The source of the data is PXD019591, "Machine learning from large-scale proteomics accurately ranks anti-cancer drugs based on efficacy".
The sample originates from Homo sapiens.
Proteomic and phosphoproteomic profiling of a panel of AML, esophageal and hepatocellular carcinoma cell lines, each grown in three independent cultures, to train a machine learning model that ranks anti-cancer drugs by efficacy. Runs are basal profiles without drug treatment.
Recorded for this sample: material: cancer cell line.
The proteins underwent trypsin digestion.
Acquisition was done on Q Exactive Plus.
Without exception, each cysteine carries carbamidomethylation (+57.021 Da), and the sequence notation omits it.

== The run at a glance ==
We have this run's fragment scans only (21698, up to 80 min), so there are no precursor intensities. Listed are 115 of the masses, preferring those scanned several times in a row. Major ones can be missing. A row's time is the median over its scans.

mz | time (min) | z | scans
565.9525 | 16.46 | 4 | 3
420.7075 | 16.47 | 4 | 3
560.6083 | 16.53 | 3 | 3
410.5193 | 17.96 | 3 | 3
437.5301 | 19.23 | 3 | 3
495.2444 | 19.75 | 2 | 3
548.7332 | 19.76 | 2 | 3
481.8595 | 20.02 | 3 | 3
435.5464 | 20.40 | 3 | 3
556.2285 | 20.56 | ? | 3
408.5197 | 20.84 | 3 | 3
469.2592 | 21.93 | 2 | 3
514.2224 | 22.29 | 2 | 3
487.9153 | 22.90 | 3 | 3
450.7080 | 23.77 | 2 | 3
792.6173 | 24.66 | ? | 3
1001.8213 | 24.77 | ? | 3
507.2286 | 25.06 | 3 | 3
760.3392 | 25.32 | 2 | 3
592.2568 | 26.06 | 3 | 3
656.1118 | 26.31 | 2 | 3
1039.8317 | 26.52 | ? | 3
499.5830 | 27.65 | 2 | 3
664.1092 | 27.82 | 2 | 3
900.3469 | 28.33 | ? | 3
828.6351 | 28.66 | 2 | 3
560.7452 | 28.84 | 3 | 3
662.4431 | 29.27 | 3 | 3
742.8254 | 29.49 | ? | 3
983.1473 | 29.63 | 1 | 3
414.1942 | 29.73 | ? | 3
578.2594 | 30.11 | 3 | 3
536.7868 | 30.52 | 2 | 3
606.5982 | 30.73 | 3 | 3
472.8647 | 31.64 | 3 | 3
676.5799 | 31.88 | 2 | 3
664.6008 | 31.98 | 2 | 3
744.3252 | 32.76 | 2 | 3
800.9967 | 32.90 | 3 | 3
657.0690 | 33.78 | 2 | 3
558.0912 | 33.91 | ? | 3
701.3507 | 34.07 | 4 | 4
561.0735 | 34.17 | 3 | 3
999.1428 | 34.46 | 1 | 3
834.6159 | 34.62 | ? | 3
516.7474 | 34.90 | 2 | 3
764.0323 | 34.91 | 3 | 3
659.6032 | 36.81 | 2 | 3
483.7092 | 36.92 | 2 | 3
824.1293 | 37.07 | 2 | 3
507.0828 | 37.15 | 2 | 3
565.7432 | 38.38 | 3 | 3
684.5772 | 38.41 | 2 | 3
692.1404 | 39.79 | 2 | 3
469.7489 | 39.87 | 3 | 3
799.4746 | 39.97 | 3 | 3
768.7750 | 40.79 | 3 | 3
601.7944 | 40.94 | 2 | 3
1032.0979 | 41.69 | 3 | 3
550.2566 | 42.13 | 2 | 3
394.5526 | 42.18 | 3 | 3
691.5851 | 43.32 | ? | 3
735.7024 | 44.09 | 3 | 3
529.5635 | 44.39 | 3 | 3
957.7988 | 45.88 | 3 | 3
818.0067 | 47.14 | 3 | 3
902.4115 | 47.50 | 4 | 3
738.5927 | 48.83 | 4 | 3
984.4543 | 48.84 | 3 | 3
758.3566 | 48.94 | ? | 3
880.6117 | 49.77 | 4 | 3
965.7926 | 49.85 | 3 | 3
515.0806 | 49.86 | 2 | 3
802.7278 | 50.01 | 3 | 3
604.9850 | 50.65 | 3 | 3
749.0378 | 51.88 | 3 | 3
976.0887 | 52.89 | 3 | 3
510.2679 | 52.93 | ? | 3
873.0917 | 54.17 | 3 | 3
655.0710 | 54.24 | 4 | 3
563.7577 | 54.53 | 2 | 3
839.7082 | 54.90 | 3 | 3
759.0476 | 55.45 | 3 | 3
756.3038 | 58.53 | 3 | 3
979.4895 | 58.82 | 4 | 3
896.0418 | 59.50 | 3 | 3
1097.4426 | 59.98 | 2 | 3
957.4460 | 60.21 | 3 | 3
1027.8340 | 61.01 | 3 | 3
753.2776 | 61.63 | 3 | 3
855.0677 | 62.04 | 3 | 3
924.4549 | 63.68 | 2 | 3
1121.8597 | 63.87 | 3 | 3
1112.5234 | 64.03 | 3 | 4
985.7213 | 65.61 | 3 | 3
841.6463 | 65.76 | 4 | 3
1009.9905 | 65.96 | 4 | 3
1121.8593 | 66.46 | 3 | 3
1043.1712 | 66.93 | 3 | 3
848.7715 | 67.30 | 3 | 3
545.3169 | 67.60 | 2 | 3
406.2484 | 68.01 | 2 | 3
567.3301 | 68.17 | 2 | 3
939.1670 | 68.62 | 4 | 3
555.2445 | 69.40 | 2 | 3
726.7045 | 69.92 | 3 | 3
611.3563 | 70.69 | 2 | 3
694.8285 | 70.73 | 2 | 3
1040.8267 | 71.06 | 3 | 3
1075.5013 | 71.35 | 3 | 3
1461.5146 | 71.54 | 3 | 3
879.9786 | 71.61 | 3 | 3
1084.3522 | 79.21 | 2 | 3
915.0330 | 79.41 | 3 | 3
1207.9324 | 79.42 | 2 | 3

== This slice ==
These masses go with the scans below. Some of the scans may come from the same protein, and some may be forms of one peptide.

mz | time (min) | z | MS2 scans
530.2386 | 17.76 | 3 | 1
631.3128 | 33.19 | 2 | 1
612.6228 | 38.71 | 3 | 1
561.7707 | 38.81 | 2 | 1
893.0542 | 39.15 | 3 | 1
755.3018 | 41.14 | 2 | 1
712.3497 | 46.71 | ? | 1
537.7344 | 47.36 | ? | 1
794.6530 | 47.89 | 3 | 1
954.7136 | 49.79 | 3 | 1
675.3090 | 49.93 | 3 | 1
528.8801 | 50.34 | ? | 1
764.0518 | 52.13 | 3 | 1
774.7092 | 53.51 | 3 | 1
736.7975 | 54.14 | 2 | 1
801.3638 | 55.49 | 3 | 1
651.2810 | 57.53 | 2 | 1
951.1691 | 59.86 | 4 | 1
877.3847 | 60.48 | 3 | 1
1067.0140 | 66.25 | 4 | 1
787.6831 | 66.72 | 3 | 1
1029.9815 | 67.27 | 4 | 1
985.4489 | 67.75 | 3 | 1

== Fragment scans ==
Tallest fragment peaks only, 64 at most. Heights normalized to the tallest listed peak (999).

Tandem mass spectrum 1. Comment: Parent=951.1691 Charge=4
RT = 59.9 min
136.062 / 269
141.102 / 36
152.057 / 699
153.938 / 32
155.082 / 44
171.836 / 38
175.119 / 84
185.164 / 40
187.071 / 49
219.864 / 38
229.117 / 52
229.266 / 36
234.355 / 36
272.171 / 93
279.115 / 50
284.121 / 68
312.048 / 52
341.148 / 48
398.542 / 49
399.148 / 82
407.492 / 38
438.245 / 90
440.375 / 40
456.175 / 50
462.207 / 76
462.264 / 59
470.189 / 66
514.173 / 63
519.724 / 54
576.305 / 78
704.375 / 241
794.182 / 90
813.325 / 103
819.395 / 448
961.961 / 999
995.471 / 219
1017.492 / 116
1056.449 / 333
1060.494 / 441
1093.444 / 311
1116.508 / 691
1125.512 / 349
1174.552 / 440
Peptide: ADPGEDDLGGTVDIVES(+79.97)EPENDHGVELLDQNSSIR
Conf.: 0.85
Labelled peaks:
- 175.12: y(1)
- 187.07: b(2)
- 284.12: b(3)
- 341.15: b(4)
- 399.15: internal DPGE
- 456.18: internal PEND
- 462.26: y(4)
- 470.19: b(5)
- 514.17: internal PGEDD
- 576.31: y(5)
- 704.38: y(6)
- 813.33: b(8)
- 819.40: y(7)
- 961.96: y(17)²⁺
- 1017.49: y(18)-H2O²⁺
- 1125.51: y(20)-H3PO4²⁺

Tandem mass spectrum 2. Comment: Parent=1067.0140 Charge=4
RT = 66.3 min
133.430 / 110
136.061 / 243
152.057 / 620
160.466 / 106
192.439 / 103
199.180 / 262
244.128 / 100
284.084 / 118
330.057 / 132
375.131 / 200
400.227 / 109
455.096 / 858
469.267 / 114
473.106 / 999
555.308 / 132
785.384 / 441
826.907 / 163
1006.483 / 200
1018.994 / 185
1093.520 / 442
Peptide: ILQEAQNLMALTNVDT(+79.97)PLKGGLNT(+79.97)PLHESDFSGVTPQR
Conf.: 0.45
Alternative assignments: ILQEAQNLMALT(+79.97)NVDTPLKGGLNT(+79.97)PLHESDFSGVTPQR (0.10); ILQEAQNLMALT(+79.97)NVDT(+79.97)PLKGGLNTPLHESDFSGVTPQR (0.05)
Localization is not certain.
Labelled peaks (first sequence):
- 199.18: a(2)
- 244.13: internal SGV
- 400.23: y(3)
- 555.31: b(5)
- 785.38: y(14)²⁺
- 826.91: y(15)-H3PO4²⁺
- 1006.48: y(9)
- 1093.52: y(10)

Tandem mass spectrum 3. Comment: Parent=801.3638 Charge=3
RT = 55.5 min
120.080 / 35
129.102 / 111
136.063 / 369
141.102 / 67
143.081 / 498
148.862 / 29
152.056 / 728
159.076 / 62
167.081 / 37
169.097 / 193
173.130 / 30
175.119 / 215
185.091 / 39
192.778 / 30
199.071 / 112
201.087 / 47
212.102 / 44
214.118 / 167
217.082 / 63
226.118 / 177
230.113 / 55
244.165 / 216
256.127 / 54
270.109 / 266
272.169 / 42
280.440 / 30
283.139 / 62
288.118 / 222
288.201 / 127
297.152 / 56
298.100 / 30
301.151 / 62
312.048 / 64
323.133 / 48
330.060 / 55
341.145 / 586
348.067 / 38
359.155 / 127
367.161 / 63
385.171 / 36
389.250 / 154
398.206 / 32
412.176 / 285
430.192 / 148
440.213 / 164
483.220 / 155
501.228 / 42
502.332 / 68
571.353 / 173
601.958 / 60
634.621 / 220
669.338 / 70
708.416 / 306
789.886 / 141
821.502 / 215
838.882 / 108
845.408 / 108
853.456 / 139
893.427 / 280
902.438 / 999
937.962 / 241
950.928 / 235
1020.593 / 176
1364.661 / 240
Peptide: AAASEAPQDVTY(+79.97)AQLHS(+79.97)LTLR
Conf.: 0.75
Alternative assignments: AAASEAPQDVT(+79.97)YAQLHS(+79.97)LTLR (0.20)
Localization is not certain.
Labelled peaks (first sequence):
- 141.10: internal AP-CO
- 143.08: b(2)
- 159.08: internal AS
- 169.10: internal AP
- 175.12: y(1)
- 199.07: internal SE-H2O
- 201.09: internal EA
- 212.10: internal AAS-H2O
- 214.12: b(3)
- 217.08: internal SE
- 226.12: internal PQ
- 230.11: internal AAS
- 270.11: internal ASE-H2O
- 283.14: b(4)-H2O
- 288.12: internal ASE
- 288.20: y(2)
- 297.15: internal APQ
- 301.15: b(4)
- 341.15: internal PQD
- 359.16: internal AASE
- 385.17: internal SEAP
- 389.25: y(3)
- 412.18: b(5)-H2O
- 430.19: b(5)
- 440.21: internal PQDV
- 483.22: b(6)-H2O
- 501.23: b(6)
- 502.33: y(4)
- 571.35: y(5)-H3PO4
- 669.34: y(5)
- 708.42: y(6)-H3PO4
- 789.89: y(13)-H3PO4²⁺
- 821.50: y(7)-H3PO4
- 838.88: y(13)²⁺
- 902.44: y(7)-NH3
- 937.96: y(16)-H3PO4²⁺
- 1020.59: y(9)-H3PO4
- 1364.66: y(11)-H3PO4

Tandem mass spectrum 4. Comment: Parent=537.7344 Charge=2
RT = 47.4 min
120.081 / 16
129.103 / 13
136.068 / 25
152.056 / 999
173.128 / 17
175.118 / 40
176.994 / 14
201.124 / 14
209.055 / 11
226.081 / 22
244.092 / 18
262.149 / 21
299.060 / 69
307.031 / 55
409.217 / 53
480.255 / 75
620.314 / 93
Peptide: ENLS(+79.97)AAFSR
Conf.: 0.99
Labelled peaks:
- 120.08: F immonium
- 175.12: y(1)
- 226.08: b(2)-H2O
- 244.09: b(2)
- 262.15: y(2)
- 409.22: y(3)
- 480.26: y(4)
- 620.31: y(6)-H3PO4

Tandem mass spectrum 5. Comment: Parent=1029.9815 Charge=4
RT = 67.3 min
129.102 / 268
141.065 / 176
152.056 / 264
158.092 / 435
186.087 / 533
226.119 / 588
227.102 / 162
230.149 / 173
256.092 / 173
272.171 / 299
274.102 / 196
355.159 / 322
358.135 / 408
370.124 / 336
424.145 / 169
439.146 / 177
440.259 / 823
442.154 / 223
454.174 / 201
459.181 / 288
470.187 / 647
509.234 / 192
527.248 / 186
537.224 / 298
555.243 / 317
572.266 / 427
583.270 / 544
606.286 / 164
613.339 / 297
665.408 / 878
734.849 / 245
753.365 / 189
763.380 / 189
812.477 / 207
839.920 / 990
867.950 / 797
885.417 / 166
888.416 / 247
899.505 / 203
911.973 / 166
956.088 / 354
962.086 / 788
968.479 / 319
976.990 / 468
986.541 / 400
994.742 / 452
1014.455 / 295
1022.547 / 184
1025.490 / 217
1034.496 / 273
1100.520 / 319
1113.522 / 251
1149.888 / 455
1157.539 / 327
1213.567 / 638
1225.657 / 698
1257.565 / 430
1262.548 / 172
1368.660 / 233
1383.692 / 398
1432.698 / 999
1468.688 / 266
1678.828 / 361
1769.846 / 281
Peptide: NAGDTLPQEDLPLTKPEMFENPLY(+79.97)GS(+79.97)LSSFPKPAPR
Conf.: 0.90
Labelled peaks:
- 158.09: a(2)
- 186.09: b(2)
- 226.12: internal PQ
- 227.10: internal PE
- 230.15: internal TK
- 256.09: internal GDT-H2O
- 272.17: y(2)
- 274.10: internal GDT
- 355.16: internal PQE
- 358.14: b(4)
- 440.26: y(4)
- 442.15: b(5)-NH3
- 454.17: internal PLY(+79.97)
- 459.18: b(5)
- 470.19: internal PQED
- 555.24: b(6)-NH3
- 572.27: b(6)
- 583.27: internal PQEDL
- 613.34: y(12)-H3PO4²⁺
- 665.41: y(6)
- 734.85: y(13)-H3PO4²⁺
- 812.48: y(7)
- 839.92: y(15)-H3PO4²⁺
- 899.51: y(8)
- 986.54: y(9)
- 1100.52: y(19)-H3PO4²⁺
- 1213.57: y(21)-H3PO4²⁺
- 1225.66: y(12)-H3PO4
- 1262.55: y(21)²⁺
- 1468.69: y(13)-H3PO4
- 1678.83: y(15)-H3PO4

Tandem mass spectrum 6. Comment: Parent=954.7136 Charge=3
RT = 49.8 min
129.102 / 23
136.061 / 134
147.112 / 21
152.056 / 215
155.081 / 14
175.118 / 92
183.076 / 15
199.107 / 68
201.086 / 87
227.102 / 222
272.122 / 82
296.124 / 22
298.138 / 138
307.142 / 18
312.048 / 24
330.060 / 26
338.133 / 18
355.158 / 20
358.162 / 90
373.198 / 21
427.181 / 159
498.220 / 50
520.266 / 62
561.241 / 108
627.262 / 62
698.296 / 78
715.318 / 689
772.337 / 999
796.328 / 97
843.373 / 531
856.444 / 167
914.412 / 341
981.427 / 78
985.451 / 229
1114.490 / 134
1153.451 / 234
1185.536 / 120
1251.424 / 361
Peptide: RFSFCCS(+79.97)PEPEAEAEAAAGPGPCER
Conf.: 0.70
Alternative assignments: RFS(+79.97)FCCSPEPEAEAEAAAGPGPCER (0.20)
Localization is not certain.
Labelled peaks (first sequence):
- 155.08: internal GP
- 175.12: y(1)
- 183.08: internal EA-H2O
- 199.11: internal PE-CO
- 201.09: internal EA
- 227.10: internal PE
- 272.12: y(4)-H2O²⁺
- 298.14: internal PEA
- 358.16: y(6)²⁺
- 373.20: b(3)-H2O
- 427.18: internal EPEA
- 498.22: internal PEAEA
- 520.27: b(4)-H2O
- 561.24: y(4)
- 627.26: internal PEAEAE
- 698.30: b(5)
- 715.32: y(6)
- 772.34: y(7)
- 843.37: y(8)
- 914.41: y(9)
- 985.45: y(10)
- 1114.49: y(11)
- 1153.45: b(9)-H3PO4
- 1185.54: y(12)
- 1251.42: b(9)

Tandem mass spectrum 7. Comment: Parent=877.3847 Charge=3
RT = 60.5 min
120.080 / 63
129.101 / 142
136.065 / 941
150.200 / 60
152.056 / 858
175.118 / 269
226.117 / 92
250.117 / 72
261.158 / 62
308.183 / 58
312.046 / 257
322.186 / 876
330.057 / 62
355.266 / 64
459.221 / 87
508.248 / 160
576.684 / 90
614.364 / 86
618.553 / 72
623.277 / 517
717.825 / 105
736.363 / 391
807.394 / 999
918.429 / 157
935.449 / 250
Peptide: KPALGFYDTS(+79.97)EENYQALDADFR
Conf.: 0.45
Alternative assignments: KPALGFYDT(+79.97)SEENYQALDADFR (0.30); KPALGFY(+79.97)DTSEENYQALDADFR (0.10); KPALGFYDTSEENY(+79.97)QALDADFR (0.05)
Localization is not certain.
Labelled peaks (first sequence):
- 120.08: F immonium
- 175.12: y(1)
- 322.19: y(2)
- 459.22: y(8)-H2O²⁺
- 508.25: y(4)
- 614.36: b(6)
- 623.28: y(5)
- 717.83: b(13)-H3PO4²⁺
- 736.36: y(6)
- 807.39: y(7)
- 918.43: y(8)-NH3
- 935.45: y(8)

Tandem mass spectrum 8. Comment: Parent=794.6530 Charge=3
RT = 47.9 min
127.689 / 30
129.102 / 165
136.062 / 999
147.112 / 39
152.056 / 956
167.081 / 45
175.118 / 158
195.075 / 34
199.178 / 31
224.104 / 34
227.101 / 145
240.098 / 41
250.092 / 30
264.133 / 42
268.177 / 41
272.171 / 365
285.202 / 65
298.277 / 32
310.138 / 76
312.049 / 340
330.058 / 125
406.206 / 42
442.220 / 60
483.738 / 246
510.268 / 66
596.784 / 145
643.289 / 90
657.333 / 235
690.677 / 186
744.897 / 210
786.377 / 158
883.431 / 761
Peptide: KRPTS(+79.97)TSSS(+79.97)PET(+79.97)PEFSTFR
Conf.: 0.15
Alternative assignments: KRPTSTSS(+79.97)S(+79.97)PET(+79.97)PEFSTFR (0.15); KRPTSTS(+79.97)SS(+79.97)PET(+79.97)PEFSTFR (0.15); KRPT(+79.97)STSSS(+79.97)PET(+79.97)PEFSTFR (0.10)
Localization is not certain.
Labelled peaks (first sequence):
- 175.12: y(1)
- 268.18: b(2)-NH3
- 285.20: b(2)
- 406.21: y(3)-NH3
- 442.22: y(7)²⁺
- 483.74: y(8)-H3PO4²⁺
- 510.27: y(4)
- 596.78: y(10)-H3PO4²⁺
- 657.33: y(5)
- 786.38: y(6)
- 883.43: y(7)

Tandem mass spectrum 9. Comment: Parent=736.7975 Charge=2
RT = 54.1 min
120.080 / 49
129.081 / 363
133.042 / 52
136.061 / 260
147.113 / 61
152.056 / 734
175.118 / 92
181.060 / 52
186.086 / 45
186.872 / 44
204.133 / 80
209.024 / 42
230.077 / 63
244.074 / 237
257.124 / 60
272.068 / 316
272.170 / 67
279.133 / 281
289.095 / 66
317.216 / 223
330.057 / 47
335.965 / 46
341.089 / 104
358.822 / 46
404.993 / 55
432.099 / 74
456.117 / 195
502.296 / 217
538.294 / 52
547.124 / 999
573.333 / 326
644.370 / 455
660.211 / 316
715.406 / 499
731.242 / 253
Peptide: (+42.01)-S(+79.97)CCDLAAAGQLGK
Conf.: 0.99
Labelled peaks:
- 133.04: C(cam) immonium
- 147.11: y(1)
- 186.09: internal GQ
- 204.13: y(2)
- 257.12: internal AGQ
- 272.07: b(2)-H3PO4
- 317.22: y(3)
- 432.10: b(3)-H3PO4
- 502.30: y(5)
- 547.12: b(4)-H3PO4
- 573.33: y(6)
- 644.37: y(7)
- 660.21: b(5)-H3PO4
- 715.41: y(8)
- 731.24: b(6)-H3PO4

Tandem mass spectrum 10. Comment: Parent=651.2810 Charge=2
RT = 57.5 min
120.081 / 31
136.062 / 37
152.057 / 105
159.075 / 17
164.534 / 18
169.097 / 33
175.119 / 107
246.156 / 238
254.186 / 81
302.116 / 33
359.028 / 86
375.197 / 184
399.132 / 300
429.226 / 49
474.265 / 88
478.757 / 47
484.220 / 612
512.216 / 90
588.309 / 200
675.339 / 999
Peptide: CSVS(+79.97)LSNVEAR
Conf.: 0.90
Alternative assignments: CS(+79.97)VSLSNVEAR (0.05)
Localization is not certain.
Labelled peaks (first sequence):
- 175.12: y(1)
- 246.16: y(2)
- 375.20: y(3)
- 429.23: y(8)-H3PO4²⁺
- 474.27: y(4)
- 478.76: y(9)-H3PO4²⁺
- 588.31: y(5)
- 675.34: y(6)

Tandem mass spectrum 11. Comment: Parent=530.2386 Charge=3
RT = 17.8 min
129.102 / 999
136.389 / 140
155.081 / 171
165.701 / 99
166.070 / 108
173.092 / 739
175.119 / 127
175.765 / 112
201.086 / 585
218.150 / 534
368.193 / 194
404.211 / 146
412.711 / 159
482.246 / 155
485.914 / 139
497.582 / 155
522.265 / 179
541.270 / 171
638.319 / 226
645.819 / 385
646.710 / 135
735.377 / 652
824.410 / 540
Peptide: AETEKQS(+79.97)PPHGEAK
Conf.: 0.85
Alternative assignments: AET(+79.97)EKQSPPHGEAK (0.05)
Localization is not certain.
Labelled peaks (first sequence):
- 129.10: y(1)-H2O
- 173.09: a(2)
- 201.09: b(2)
- 218.15: y(2)
- 368.19: y(7)²⁺
- 404.21: y(4)
- 497.58: precursor-H3PO4³⁺
- 541.27: y(5)
- 638.32: y(6)
- 645.82: y(12)-H3PO4²⁺
- 735.38: y(7)

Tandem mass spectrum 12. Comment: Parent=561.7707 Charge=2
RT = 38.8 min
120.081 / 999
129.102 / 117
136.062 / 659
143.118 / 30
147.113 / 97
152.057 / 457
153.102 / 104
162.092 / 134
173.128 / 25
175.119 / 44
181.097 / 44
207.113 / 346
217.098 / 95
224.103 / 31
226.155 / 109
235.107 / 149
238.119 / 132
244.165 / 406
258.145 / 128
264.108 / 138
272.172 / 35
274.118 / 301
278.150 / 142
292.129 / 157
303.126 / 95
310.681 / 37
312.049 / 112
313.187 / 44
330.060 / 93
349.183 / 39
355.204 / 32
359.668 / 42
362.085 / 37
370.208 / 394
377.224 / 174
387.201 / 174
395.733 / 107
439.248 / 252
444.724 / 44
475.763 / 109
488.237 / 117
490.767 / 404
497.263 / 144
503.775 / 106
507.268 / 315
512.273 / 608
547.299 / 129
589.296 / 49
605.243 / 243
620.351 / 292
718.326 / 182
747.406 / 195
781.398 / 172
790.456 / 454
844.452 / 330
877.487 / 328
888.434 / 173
Peptide: FSGLLHGS(+79.97)PK
Conf.: 0.99
Labelled peaks:
- 120.08: F immonium
- 129.10: y(1)-H2O
- 147.11: y(1)
- 207.11: a(2)
- 217.10: b(2)-H2O
- 226.16: y(2)-H2O
- 235.11: b(2)
- 244.17: y(2)
- 258.15: internal SGL
- 274.12: b(3)-H2O
- 292.13: b(3)
- 303.13: y(5)²⁺
- 310.68: y(6)-H3PO4²⁺
- 313.19: y(3)-H3PO4
- 359.67: y(6)²⁺
- 362.09: internal HGS(+79.97)
- 370.21: y(4)-H3PO4
- 387.20: b(4)-H2O
- 395.73: y(8)-H3PO4²⁺
- 439.25: y(9)-H3PO4²⁺
- 444.72: y(8)²⁺
- 488.24: y(9)²⁺
- 507.27: y(5)-H3PO4
- 605.24: y(5)
- 620.35: y(6)-H3PO4
- 718.33: y(6)
- 781.40: b(8)-H3PO4
- 790.46: y(8)-H3PO4
- 877.49: y(9)-H3PO4
- 888.43: y(8)

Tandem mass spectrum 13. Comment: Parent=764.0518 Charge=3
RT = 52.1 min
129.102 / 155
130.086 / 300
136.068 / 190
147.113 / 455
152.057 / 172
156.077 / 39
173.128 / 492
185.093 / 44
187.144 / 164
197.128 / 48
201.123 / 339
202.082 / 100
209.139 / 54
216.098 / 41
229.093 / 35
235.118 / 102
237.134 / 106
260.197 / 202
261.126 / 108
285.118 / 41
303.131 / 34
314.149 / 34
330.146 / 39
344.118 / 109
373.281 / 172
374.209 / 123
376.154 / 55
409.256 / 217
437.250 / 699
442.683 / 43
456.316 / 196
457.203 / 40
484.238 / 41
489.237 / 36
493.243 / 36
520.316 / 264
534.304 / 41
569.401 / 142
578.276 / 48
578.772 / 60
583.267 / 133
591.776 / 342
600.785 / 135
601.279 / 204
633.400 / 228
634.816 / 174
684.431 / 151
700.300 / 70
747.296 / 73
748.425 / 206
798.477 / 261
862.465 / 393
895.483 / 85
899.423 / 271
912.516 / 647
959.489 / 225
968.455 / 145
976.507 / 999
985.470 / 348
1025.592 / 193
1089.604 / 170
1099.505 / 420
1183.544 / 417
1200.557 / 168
Peptide: unassigned

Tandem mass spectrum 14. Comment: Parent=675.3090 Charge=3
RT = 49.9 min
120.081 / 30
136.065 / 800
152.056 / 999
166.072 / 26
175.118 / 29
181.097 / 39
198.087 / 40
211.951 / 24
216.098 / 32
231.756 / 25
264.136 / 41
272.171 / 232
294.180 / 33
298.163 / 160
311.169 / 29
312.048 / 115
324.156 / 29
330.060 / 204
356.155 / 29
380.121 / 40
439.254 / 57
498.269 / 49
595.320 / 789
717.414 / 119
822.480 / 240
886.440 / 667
Peptide: AS(+79.97)QSAGDINTIYQPPEPR
Conf.: 0.40
Alternative assignments: ASQS(+79.97)AGDINTIYQPPEPR (0.40); ASQSAGDINT(+79.97)IYQPPEPR (0.15)
Localization is not certain.
Labelled peaks (first sequence):
- 175.12: y(1)
- 198.09: internal QS-H2O
- 216.10: internal QS
- 272.17: y(2)
- 298.16: y(5)²⁺
- 324.16: internal PPE
- 356.16: b(4)-H3PO4
- 498.27: y(4)
- 595.32: y(5)
- 886.44: y(7)

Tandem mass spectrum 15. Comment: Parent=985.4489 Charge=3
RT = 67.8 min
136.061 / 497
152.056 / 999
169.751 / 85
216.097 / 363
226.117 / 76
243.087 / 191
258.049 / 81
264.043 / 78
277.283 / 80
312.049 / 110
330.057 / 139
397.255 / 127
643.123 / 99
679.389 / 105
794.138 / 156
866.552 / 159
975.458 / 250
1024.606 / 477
Peptide: SQAS(+79.97)MVINSDTDDEEEVSAALTLAHLK
Conf.: 0.25
Alternative assignments: SQASMVINS(+79.97)DTDDEEEVSAALTLAHLK (0.20); SQASMVINSDT(+79.97)DDEEEVSAALTLAHLK (0.10)
Localization is not certain.
Labelled peaks (first sequence):
- 216.10: b(2)
- 397.26: y(3)
- 866.55: y(8)
- 1024.61: y(10)

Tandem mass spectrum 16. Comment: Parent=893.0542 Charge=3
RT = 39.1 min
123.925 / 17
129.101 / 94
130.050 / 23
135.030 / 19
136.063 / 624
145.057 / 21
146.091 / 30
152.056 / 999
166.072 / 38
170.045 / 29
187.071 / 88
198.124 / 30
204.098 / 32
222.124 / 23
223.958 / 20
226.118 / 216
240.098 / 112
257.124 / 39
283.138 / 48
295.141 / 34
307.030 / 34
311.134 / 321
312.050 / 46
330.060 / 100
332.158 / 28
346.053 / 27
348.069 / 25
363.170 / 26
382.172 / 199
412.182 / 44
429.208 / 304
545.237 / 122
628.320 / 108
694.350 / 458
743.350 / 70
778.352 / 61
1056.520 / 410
Peptide: QQAAYYAQTS(+79.97)PQGM(+15.99)PQHPPAPQGQ
Conf.: 0.75
Alternative assignments: QQAAYYAQT(+79.97)SPQGM(+15.99)PQHPPAPQGQ (0.15)
Localization is not certain.
Labelled peaks (first sequence):
- 130.05: y(1)-NH3
- 187.07: y(2)-NH3
- 198.12: internal PQ-CO
- 204.10: y(2)
- 226.12: internal PQ
- 240.10: b(2)-NH3
- 257.12: b(2)
- 283.14: internal PQG
- 311.13: b(3)-NH3
- 332.16: y(3)
- 382.17: b(4)-NH3
- 412.18: y(4)-NH3
- 429.21: y(4)
- 545.24: b(5)-NH3
- 628.32: internal PQHPPA
- 694.35: y(7)
- 743.35: y(14)²⁺
- 778.35: b(7)-H2O
- 1056.52: y(10)

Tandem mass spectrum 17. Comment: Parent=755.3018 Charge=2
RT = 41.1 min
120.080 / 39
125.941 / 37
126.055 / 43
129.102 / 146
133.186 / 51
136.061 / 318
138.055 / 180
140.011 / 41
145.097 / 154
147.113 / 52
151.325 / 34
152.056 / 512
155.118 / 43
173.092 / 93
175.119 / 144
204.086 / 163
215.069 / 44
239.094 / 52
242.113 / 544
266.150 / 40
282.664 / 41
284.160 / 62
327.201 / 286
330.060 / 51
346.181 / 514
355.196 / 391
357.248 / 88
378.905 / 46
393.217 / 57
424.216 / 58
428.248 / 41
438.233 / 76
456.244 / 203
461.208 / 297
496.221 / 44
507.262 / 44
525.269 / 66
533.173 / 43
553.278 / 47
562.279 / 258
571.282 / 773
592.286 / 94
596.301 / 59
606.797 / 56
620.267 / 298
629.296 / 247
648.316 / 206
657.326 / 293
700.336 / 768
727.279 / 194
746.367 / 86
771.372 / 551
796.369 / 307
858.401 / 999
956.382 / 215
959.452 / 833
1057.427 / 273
Peptide: TAS(+79.97)LTSAAS(+79.97)VDGNR
Conf.: 0.95
Labelled peaks:
- 145.10: a(2)
- 173.09: b(2)
- 175.12: y(1)
- 242.11: b(3)-H3PO4
- 346.18: y(3)
- 355.20: b(4)-H3PO4
- 456.24: b(5)-H3PO4
- 461.21: y(4)
- 620.27: y(12)-H3PO4²⁺
- 629.30: y(6)-H3PO4
- 700.34: y(7)-H3PO4
- 727.28: y(6)
- 771.37: y(8)-H3PO4
- 858.40: y(9)-H3PO4
- 956.38: y(9)
- 959.45: y(10)-H3PO4
- 1057.43: y(10)

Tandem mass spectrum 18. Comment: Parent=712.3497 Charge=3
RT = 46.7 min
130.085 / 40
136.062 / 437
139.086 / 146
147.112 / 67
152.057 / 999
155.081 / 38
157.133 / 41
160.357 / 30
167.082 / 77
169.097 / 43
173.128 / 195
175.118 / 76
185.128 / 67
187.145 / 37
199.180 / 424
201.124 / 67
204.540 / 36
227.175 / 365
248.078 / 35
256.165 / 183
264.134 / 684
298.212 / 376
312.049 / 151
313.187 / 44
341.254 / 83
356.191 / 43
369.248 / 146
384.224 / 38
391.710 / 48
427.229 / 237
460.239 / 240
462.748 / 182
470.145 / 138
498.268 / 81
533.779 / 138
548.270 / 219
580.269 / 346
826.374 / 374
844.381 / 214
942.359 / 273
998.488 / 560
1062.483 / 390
Peptide: LAQQQAAAAAAAAAAAS(+79.97)QQGSAK
Conf.: 0.40
Alternative assignments: LAQQQAAAAAAAAAAASQQGS(+79.97)AK (0.20)
Localization is not certain.
Labelled peaks (first sequence):
- 130.09: y(1)-NH3
- 147.11: y(1)
- 157.13: a(2)
- 185.13: b(2)
- 201.12: y(2)-NH3
- 313.19: b(3)

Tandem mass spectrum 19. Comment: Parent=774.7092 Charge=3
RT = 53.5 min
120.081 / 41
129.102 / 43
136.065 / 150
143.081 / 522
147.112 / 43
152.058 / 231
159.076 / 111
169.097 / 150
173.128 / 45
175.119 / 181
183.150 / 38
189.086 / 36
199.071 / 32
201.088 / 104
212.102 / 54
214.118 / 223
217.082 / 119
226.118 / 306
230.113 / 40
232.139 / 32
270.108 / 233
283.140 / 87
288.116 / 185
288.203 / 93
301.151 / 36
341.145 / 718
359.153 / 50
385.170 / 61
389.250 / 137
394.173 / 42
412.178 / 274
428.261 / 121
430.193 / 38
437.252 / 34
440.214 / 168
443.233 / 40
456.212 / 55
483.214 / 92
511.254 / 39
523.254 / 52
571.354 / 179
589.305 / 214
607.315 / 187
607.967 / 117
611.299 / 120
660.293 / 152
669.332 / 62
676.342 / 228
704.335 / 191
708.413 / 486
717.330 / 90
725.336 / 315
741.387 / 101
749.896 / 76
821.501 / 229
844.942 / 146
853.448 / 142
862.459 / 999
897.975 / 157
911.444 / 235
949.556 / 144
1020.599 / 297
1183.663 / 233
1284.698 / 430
Peptide: AAASEAPQDVTYAQLHS(+79.97)LTLR
Conf.: 0.98
Labelled peaks:
- 143.08: b(2)
- 159.08: internal AS
- 169.10: internal AP
- 175.12: y(1)
- 189.09: internal SE-CO
- 199.07: internal SE-H2O
- 201.09: internal EA
- 212.10: internal AAS-H2O
- 214.12: b(3)
- 217.08: internal SE
- 226.12: internal PQ
- 230.11: internal AAS
- 270.11: internal ASE-H2O
- 283.14: b(4)-H2O
- 288.12: internal ASE
- 288.20: y(2)
- 301.15: b(4)
- 341.15: internal PQD
- 359.15: internal AASE
- 385.17: internal SEAP
- 389.25: y(3)
- 412.18: b(5)-H2O
- 430.19: b(5)
- 440.21: internal PQDV
- 483.21: b(6)-H2O
- 571.35: y(5)-H3PO4
- 669.33: y(5)
- 708.41: y(6)-H3PO4
- 749.90: y(13)-H3PO4²⁺
- 821.50: y(7)-H3PO4
- 862.46: y(15)-H3PO4²⁺
- 897.98: y(16)-H3PO4²⁺
- 911.44: y(15)²⁺
- 949.56: y(8)-H3PO4
- 1020.60: y(9)-H3PO4
- 1183.66: y(10)-H3PO4
- 1284.70: y(11)-H3PO4

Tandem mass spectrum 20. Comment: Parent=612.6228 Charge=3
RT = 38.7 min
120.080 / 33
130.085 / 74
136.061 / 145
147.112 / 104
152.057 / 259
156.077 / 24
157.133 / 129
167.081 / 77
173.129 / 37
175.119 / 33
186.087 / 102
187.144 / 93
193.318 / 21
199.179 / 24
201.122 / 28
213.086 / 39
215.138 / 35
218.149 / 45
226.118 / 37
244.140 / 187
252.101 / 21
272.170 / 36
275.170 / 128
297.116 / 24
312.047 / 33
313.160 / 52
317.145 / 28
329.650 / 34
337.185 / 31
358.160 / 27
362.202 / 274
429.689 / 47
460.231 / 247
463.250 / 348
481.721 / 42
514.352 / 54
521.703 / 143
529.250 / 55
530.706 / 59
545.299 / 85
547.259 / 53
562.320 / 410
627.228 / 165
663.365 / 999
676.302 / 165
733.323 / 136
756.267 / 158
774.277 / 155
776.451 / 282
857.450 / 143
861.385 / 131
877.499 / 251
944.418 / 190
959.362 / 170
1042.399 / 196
Peptide: RSS(+79.97)FSEGQTLTVTSGAK
Conf.: 0.70
Alternative assignments: RS(+79.97)SFSEGQTLTVTSGAK (0.30)
Localization is not certain.
Labelled peaks (first sequence):
- 120.08: F immonium
- 130.09: y(1)-NH3
- 147.11: y(1)
- 186.09: internal GQ
- 187.14: internal TL-CO
- 201.12: y(2)-NH3
- 215.14: internal TL
- 218.15: y(2)
- 244.14: b(2)
- 275.17: y(3)
- 313.16: b(3)-H3PO4
- 317.15: internal TSGA
- 362.20: y(4)
- 460.23: b(4)-H3PO4
- 463.25: y(5)
- 481.72: b(9)-H3PO4²⁺
- 521.70: b(9)-H2O²⁺
- 530.71: b(9)²⁺
- 547.26: b(5)-H3PO4
- 562.32: y(6)
- 627.23: b(5)-H2O
- 663.37: y(7)
- 676.30: b(6)-H3PO4
- 733.32: b(7)-H3PO4
- 756.27: b(6)-H2O
- 774.28: b(6)
- 776.45: y(8)
- 861.39: b(8)-H3PO4
- 877.50: y(9)
- 959.36: b(8)
- 1042.40: b(9)-H2O

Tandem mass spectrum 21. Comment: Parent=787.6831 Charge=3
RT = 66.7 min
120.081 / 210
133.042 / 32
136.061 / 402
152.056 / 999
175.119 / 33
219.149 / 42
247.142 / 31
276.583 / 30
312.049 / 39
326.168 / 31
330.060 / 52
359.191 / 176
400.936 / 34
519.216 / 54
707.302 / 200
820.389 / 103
Peptide: VFEEATS(+79.97)PGPDLAFLTSCPDK
Conf.: 0.80
Alternative assignments: VFEEAT(+79.97)SPGPDLAFLTSCPDK (0.10)
Localization is not certain.
Labelled peaks (first sequence):
- 120.08: F immonium
- 133.04: C(cam) immonium
- 219.15: a(2)
- 247.14: b(2)
- 326.17: internal PDL
- 359.19: y(3)
- 519.22: y(4)
- 707.30: y(6)
- 820.39: y(7)

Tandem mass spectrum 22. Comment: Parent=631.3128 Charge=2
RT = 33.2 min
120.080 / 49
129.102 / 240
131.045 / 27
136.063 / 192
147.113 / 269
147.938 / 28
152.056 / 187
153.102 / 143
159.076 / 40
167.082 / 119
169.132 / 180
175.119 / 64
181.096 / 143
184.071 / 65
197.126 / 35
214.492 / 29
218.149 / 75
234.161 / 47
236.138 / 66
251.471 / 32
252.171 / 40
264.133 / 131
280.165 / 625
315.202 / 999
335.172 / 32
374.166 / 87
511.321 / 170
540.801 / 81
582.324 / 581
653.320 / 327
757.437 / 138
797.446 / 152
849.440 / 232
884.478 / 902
Peptide: T(+79.97)PVSSQAPVPAK
Conf.: 0.99
Labelled peaks:
- 129.10: y(1)-H2O
- 147.11: y(1)
- 169.13: internal PV-CO
- 181.10: b(2)-H3PO4
- 197.13: internal PV
- 218.15: y(2)
- 280.17: b(3)-H3PO4
- 315.20: y(3)
- 374.17: internal SSQA
- 511.32: y(5)
- 540.80: y(11)²⁺
- 582.32: precursor-H3PO4²⁺
- 653.32: b(7)-H3PO4
- 797.45: y(8)
- 849.44: b(9)-H3PO4
- 884.48: y(9)

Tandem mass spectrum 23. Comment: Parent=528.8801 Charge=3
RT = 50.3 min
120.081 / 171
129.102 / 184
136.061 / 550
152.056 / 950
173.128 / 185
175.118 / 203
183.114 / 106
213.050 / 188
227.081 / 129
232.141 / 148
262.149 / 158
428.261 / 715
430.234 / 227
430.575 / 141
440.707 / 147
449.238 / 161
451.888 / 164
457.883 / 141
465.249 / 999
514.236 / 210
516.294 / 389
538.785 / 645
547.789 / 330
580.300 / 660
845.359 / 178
Peptide: DNT(+79.97)FFRES(+79.97)PVGR
Conf.: 0.99
Labelled peaks:
- 120.08: F immonium
- 175.12: y(1)
- 213.05: b(2)-NH3
- 232.14: y(2)
- 428.26: y(4)
- 440.71: y(7)²⁺
- 465.25: y(8)-H3PO4²⁺
- 514.24: y(8)²⁺
- 538.79: y(9)-H3PO4²⁺

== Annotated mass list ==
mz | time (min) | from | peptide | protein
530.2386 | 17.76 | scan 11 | AETEKQS(+79.97)PPHGEAK (site uncertain) | ARFGEF1
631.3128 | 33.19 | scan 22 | T(+79.97)PVSSQAPVPAK | INPP5D
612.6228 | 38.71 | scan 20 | RSS(+79.97)FSEGQTLTVTSGAK (site uncertain) | RUBCN
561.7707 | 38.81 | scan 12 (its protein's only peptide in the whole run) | FSGLLHGS(+79.97)PK | PSTPIP1 (rests on one peptide)
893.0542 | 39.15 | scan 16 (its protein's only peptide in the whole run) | QQAAYYAQTS(+79.97)PQGM(+15.99)PQHPPAPQGQ (site uncertain) | FUBP1 (rests on one peptide)
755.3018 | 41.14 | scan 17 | TAS(+79.97)LTSAAS(+79.97)VDGNR | NDRG2
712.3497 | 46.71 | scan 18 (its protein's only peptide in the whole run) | LAQQQAAAAAAAAAAAS(+79.97)QQGSAK (only a guess) | TBL1XR1, if the peptide is right (rests on one peptide)
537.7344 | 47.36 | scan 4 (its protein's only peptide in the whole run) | ENLS(+79.97)AAFSR | GSPT1 (or a close relative) (rests on one peptide)
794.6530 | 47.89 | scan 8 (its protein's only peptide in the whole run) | KRPTS(+79.97)TSSS(+79.97)PET(+79.97)PEFSTFR (only a guess) | HIDE1, if the peptide is right (rests on one peptide)
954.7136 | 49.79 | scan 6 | RFSFCCS(+79.97)PEPEAEAEAAAGPGPCER (site uncertain) | SQSTM1
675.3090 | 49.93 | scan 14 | AS(+79.97)QSAGDINTIYQPPEPR (site uncertain) | MAP3K3
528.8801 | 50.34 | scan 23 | DNT(+79.97)FFRES(+79.97)PVGR | PPHLN1
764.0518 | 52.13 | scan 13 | unknown | -
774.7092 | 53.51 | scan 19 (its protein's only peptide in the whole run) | AAASEAPQDVTYAQLHS(+79.97)LTLR | LILRB5 (or a close relative) (rests on one peptide)
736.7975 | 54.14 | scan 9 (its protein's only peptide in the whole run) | (+42.01)-S(+79.97)CCDLAAAGQLGK | NCDN (rests on one peptide)
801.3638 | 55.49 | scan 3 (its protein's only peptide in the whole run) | AAASEAPQDVTY(+79.97)AQLHS(+79.97)LTLR (site uncertain) | LILRB5 (or a close relative) (rests on one peptide)
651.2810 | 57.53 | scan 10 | CSVS(+79.97)LSNVEAR (site uncertain) | PLA2G4A
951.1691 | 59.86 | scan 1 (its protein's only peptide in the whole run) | ADPGEDDLGGTVDIVES(+79.97)EPENDHGVELLDQNSSIR | ZFX (or a close relative) (rests on one peptide)
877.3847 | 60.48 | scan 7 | KPALGFYDTS(+79.97)EENYQALDADFR (site uncertain) | CDC5L
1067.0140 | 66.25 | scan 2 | ILQEAQNLMALTNVDT(+79.97)PLKGGLNT(+79.97)PLHESDFSGVTPQR (only a guess) | CDC5L, if the peptide is right
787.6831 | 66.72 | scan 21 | VFEEATS(+79.97)PGPDLAFLTSCPDK (site uncertain) | FAM117A
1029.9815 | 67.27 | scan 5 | NAGDTLPQEDLPLTKPEMFENPLY(+79.97)GS(+79.97)LSSFPKPAPR | INPP5D
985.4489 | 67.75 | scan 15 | SQAS(+79.97)MVINSDTDDEEEVSAALTLAHLK (only a guess) | MDC1, if the peptide is right

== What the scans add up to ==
- Scans 5 and 22: 2 peptides of Phosphatidylinositol 3,4,5-trisphosphate 5-phosphatase 1 (INPP5D, Q92835). These scans cover residues 999-1034 and 1108-1119 of its 1189 residues.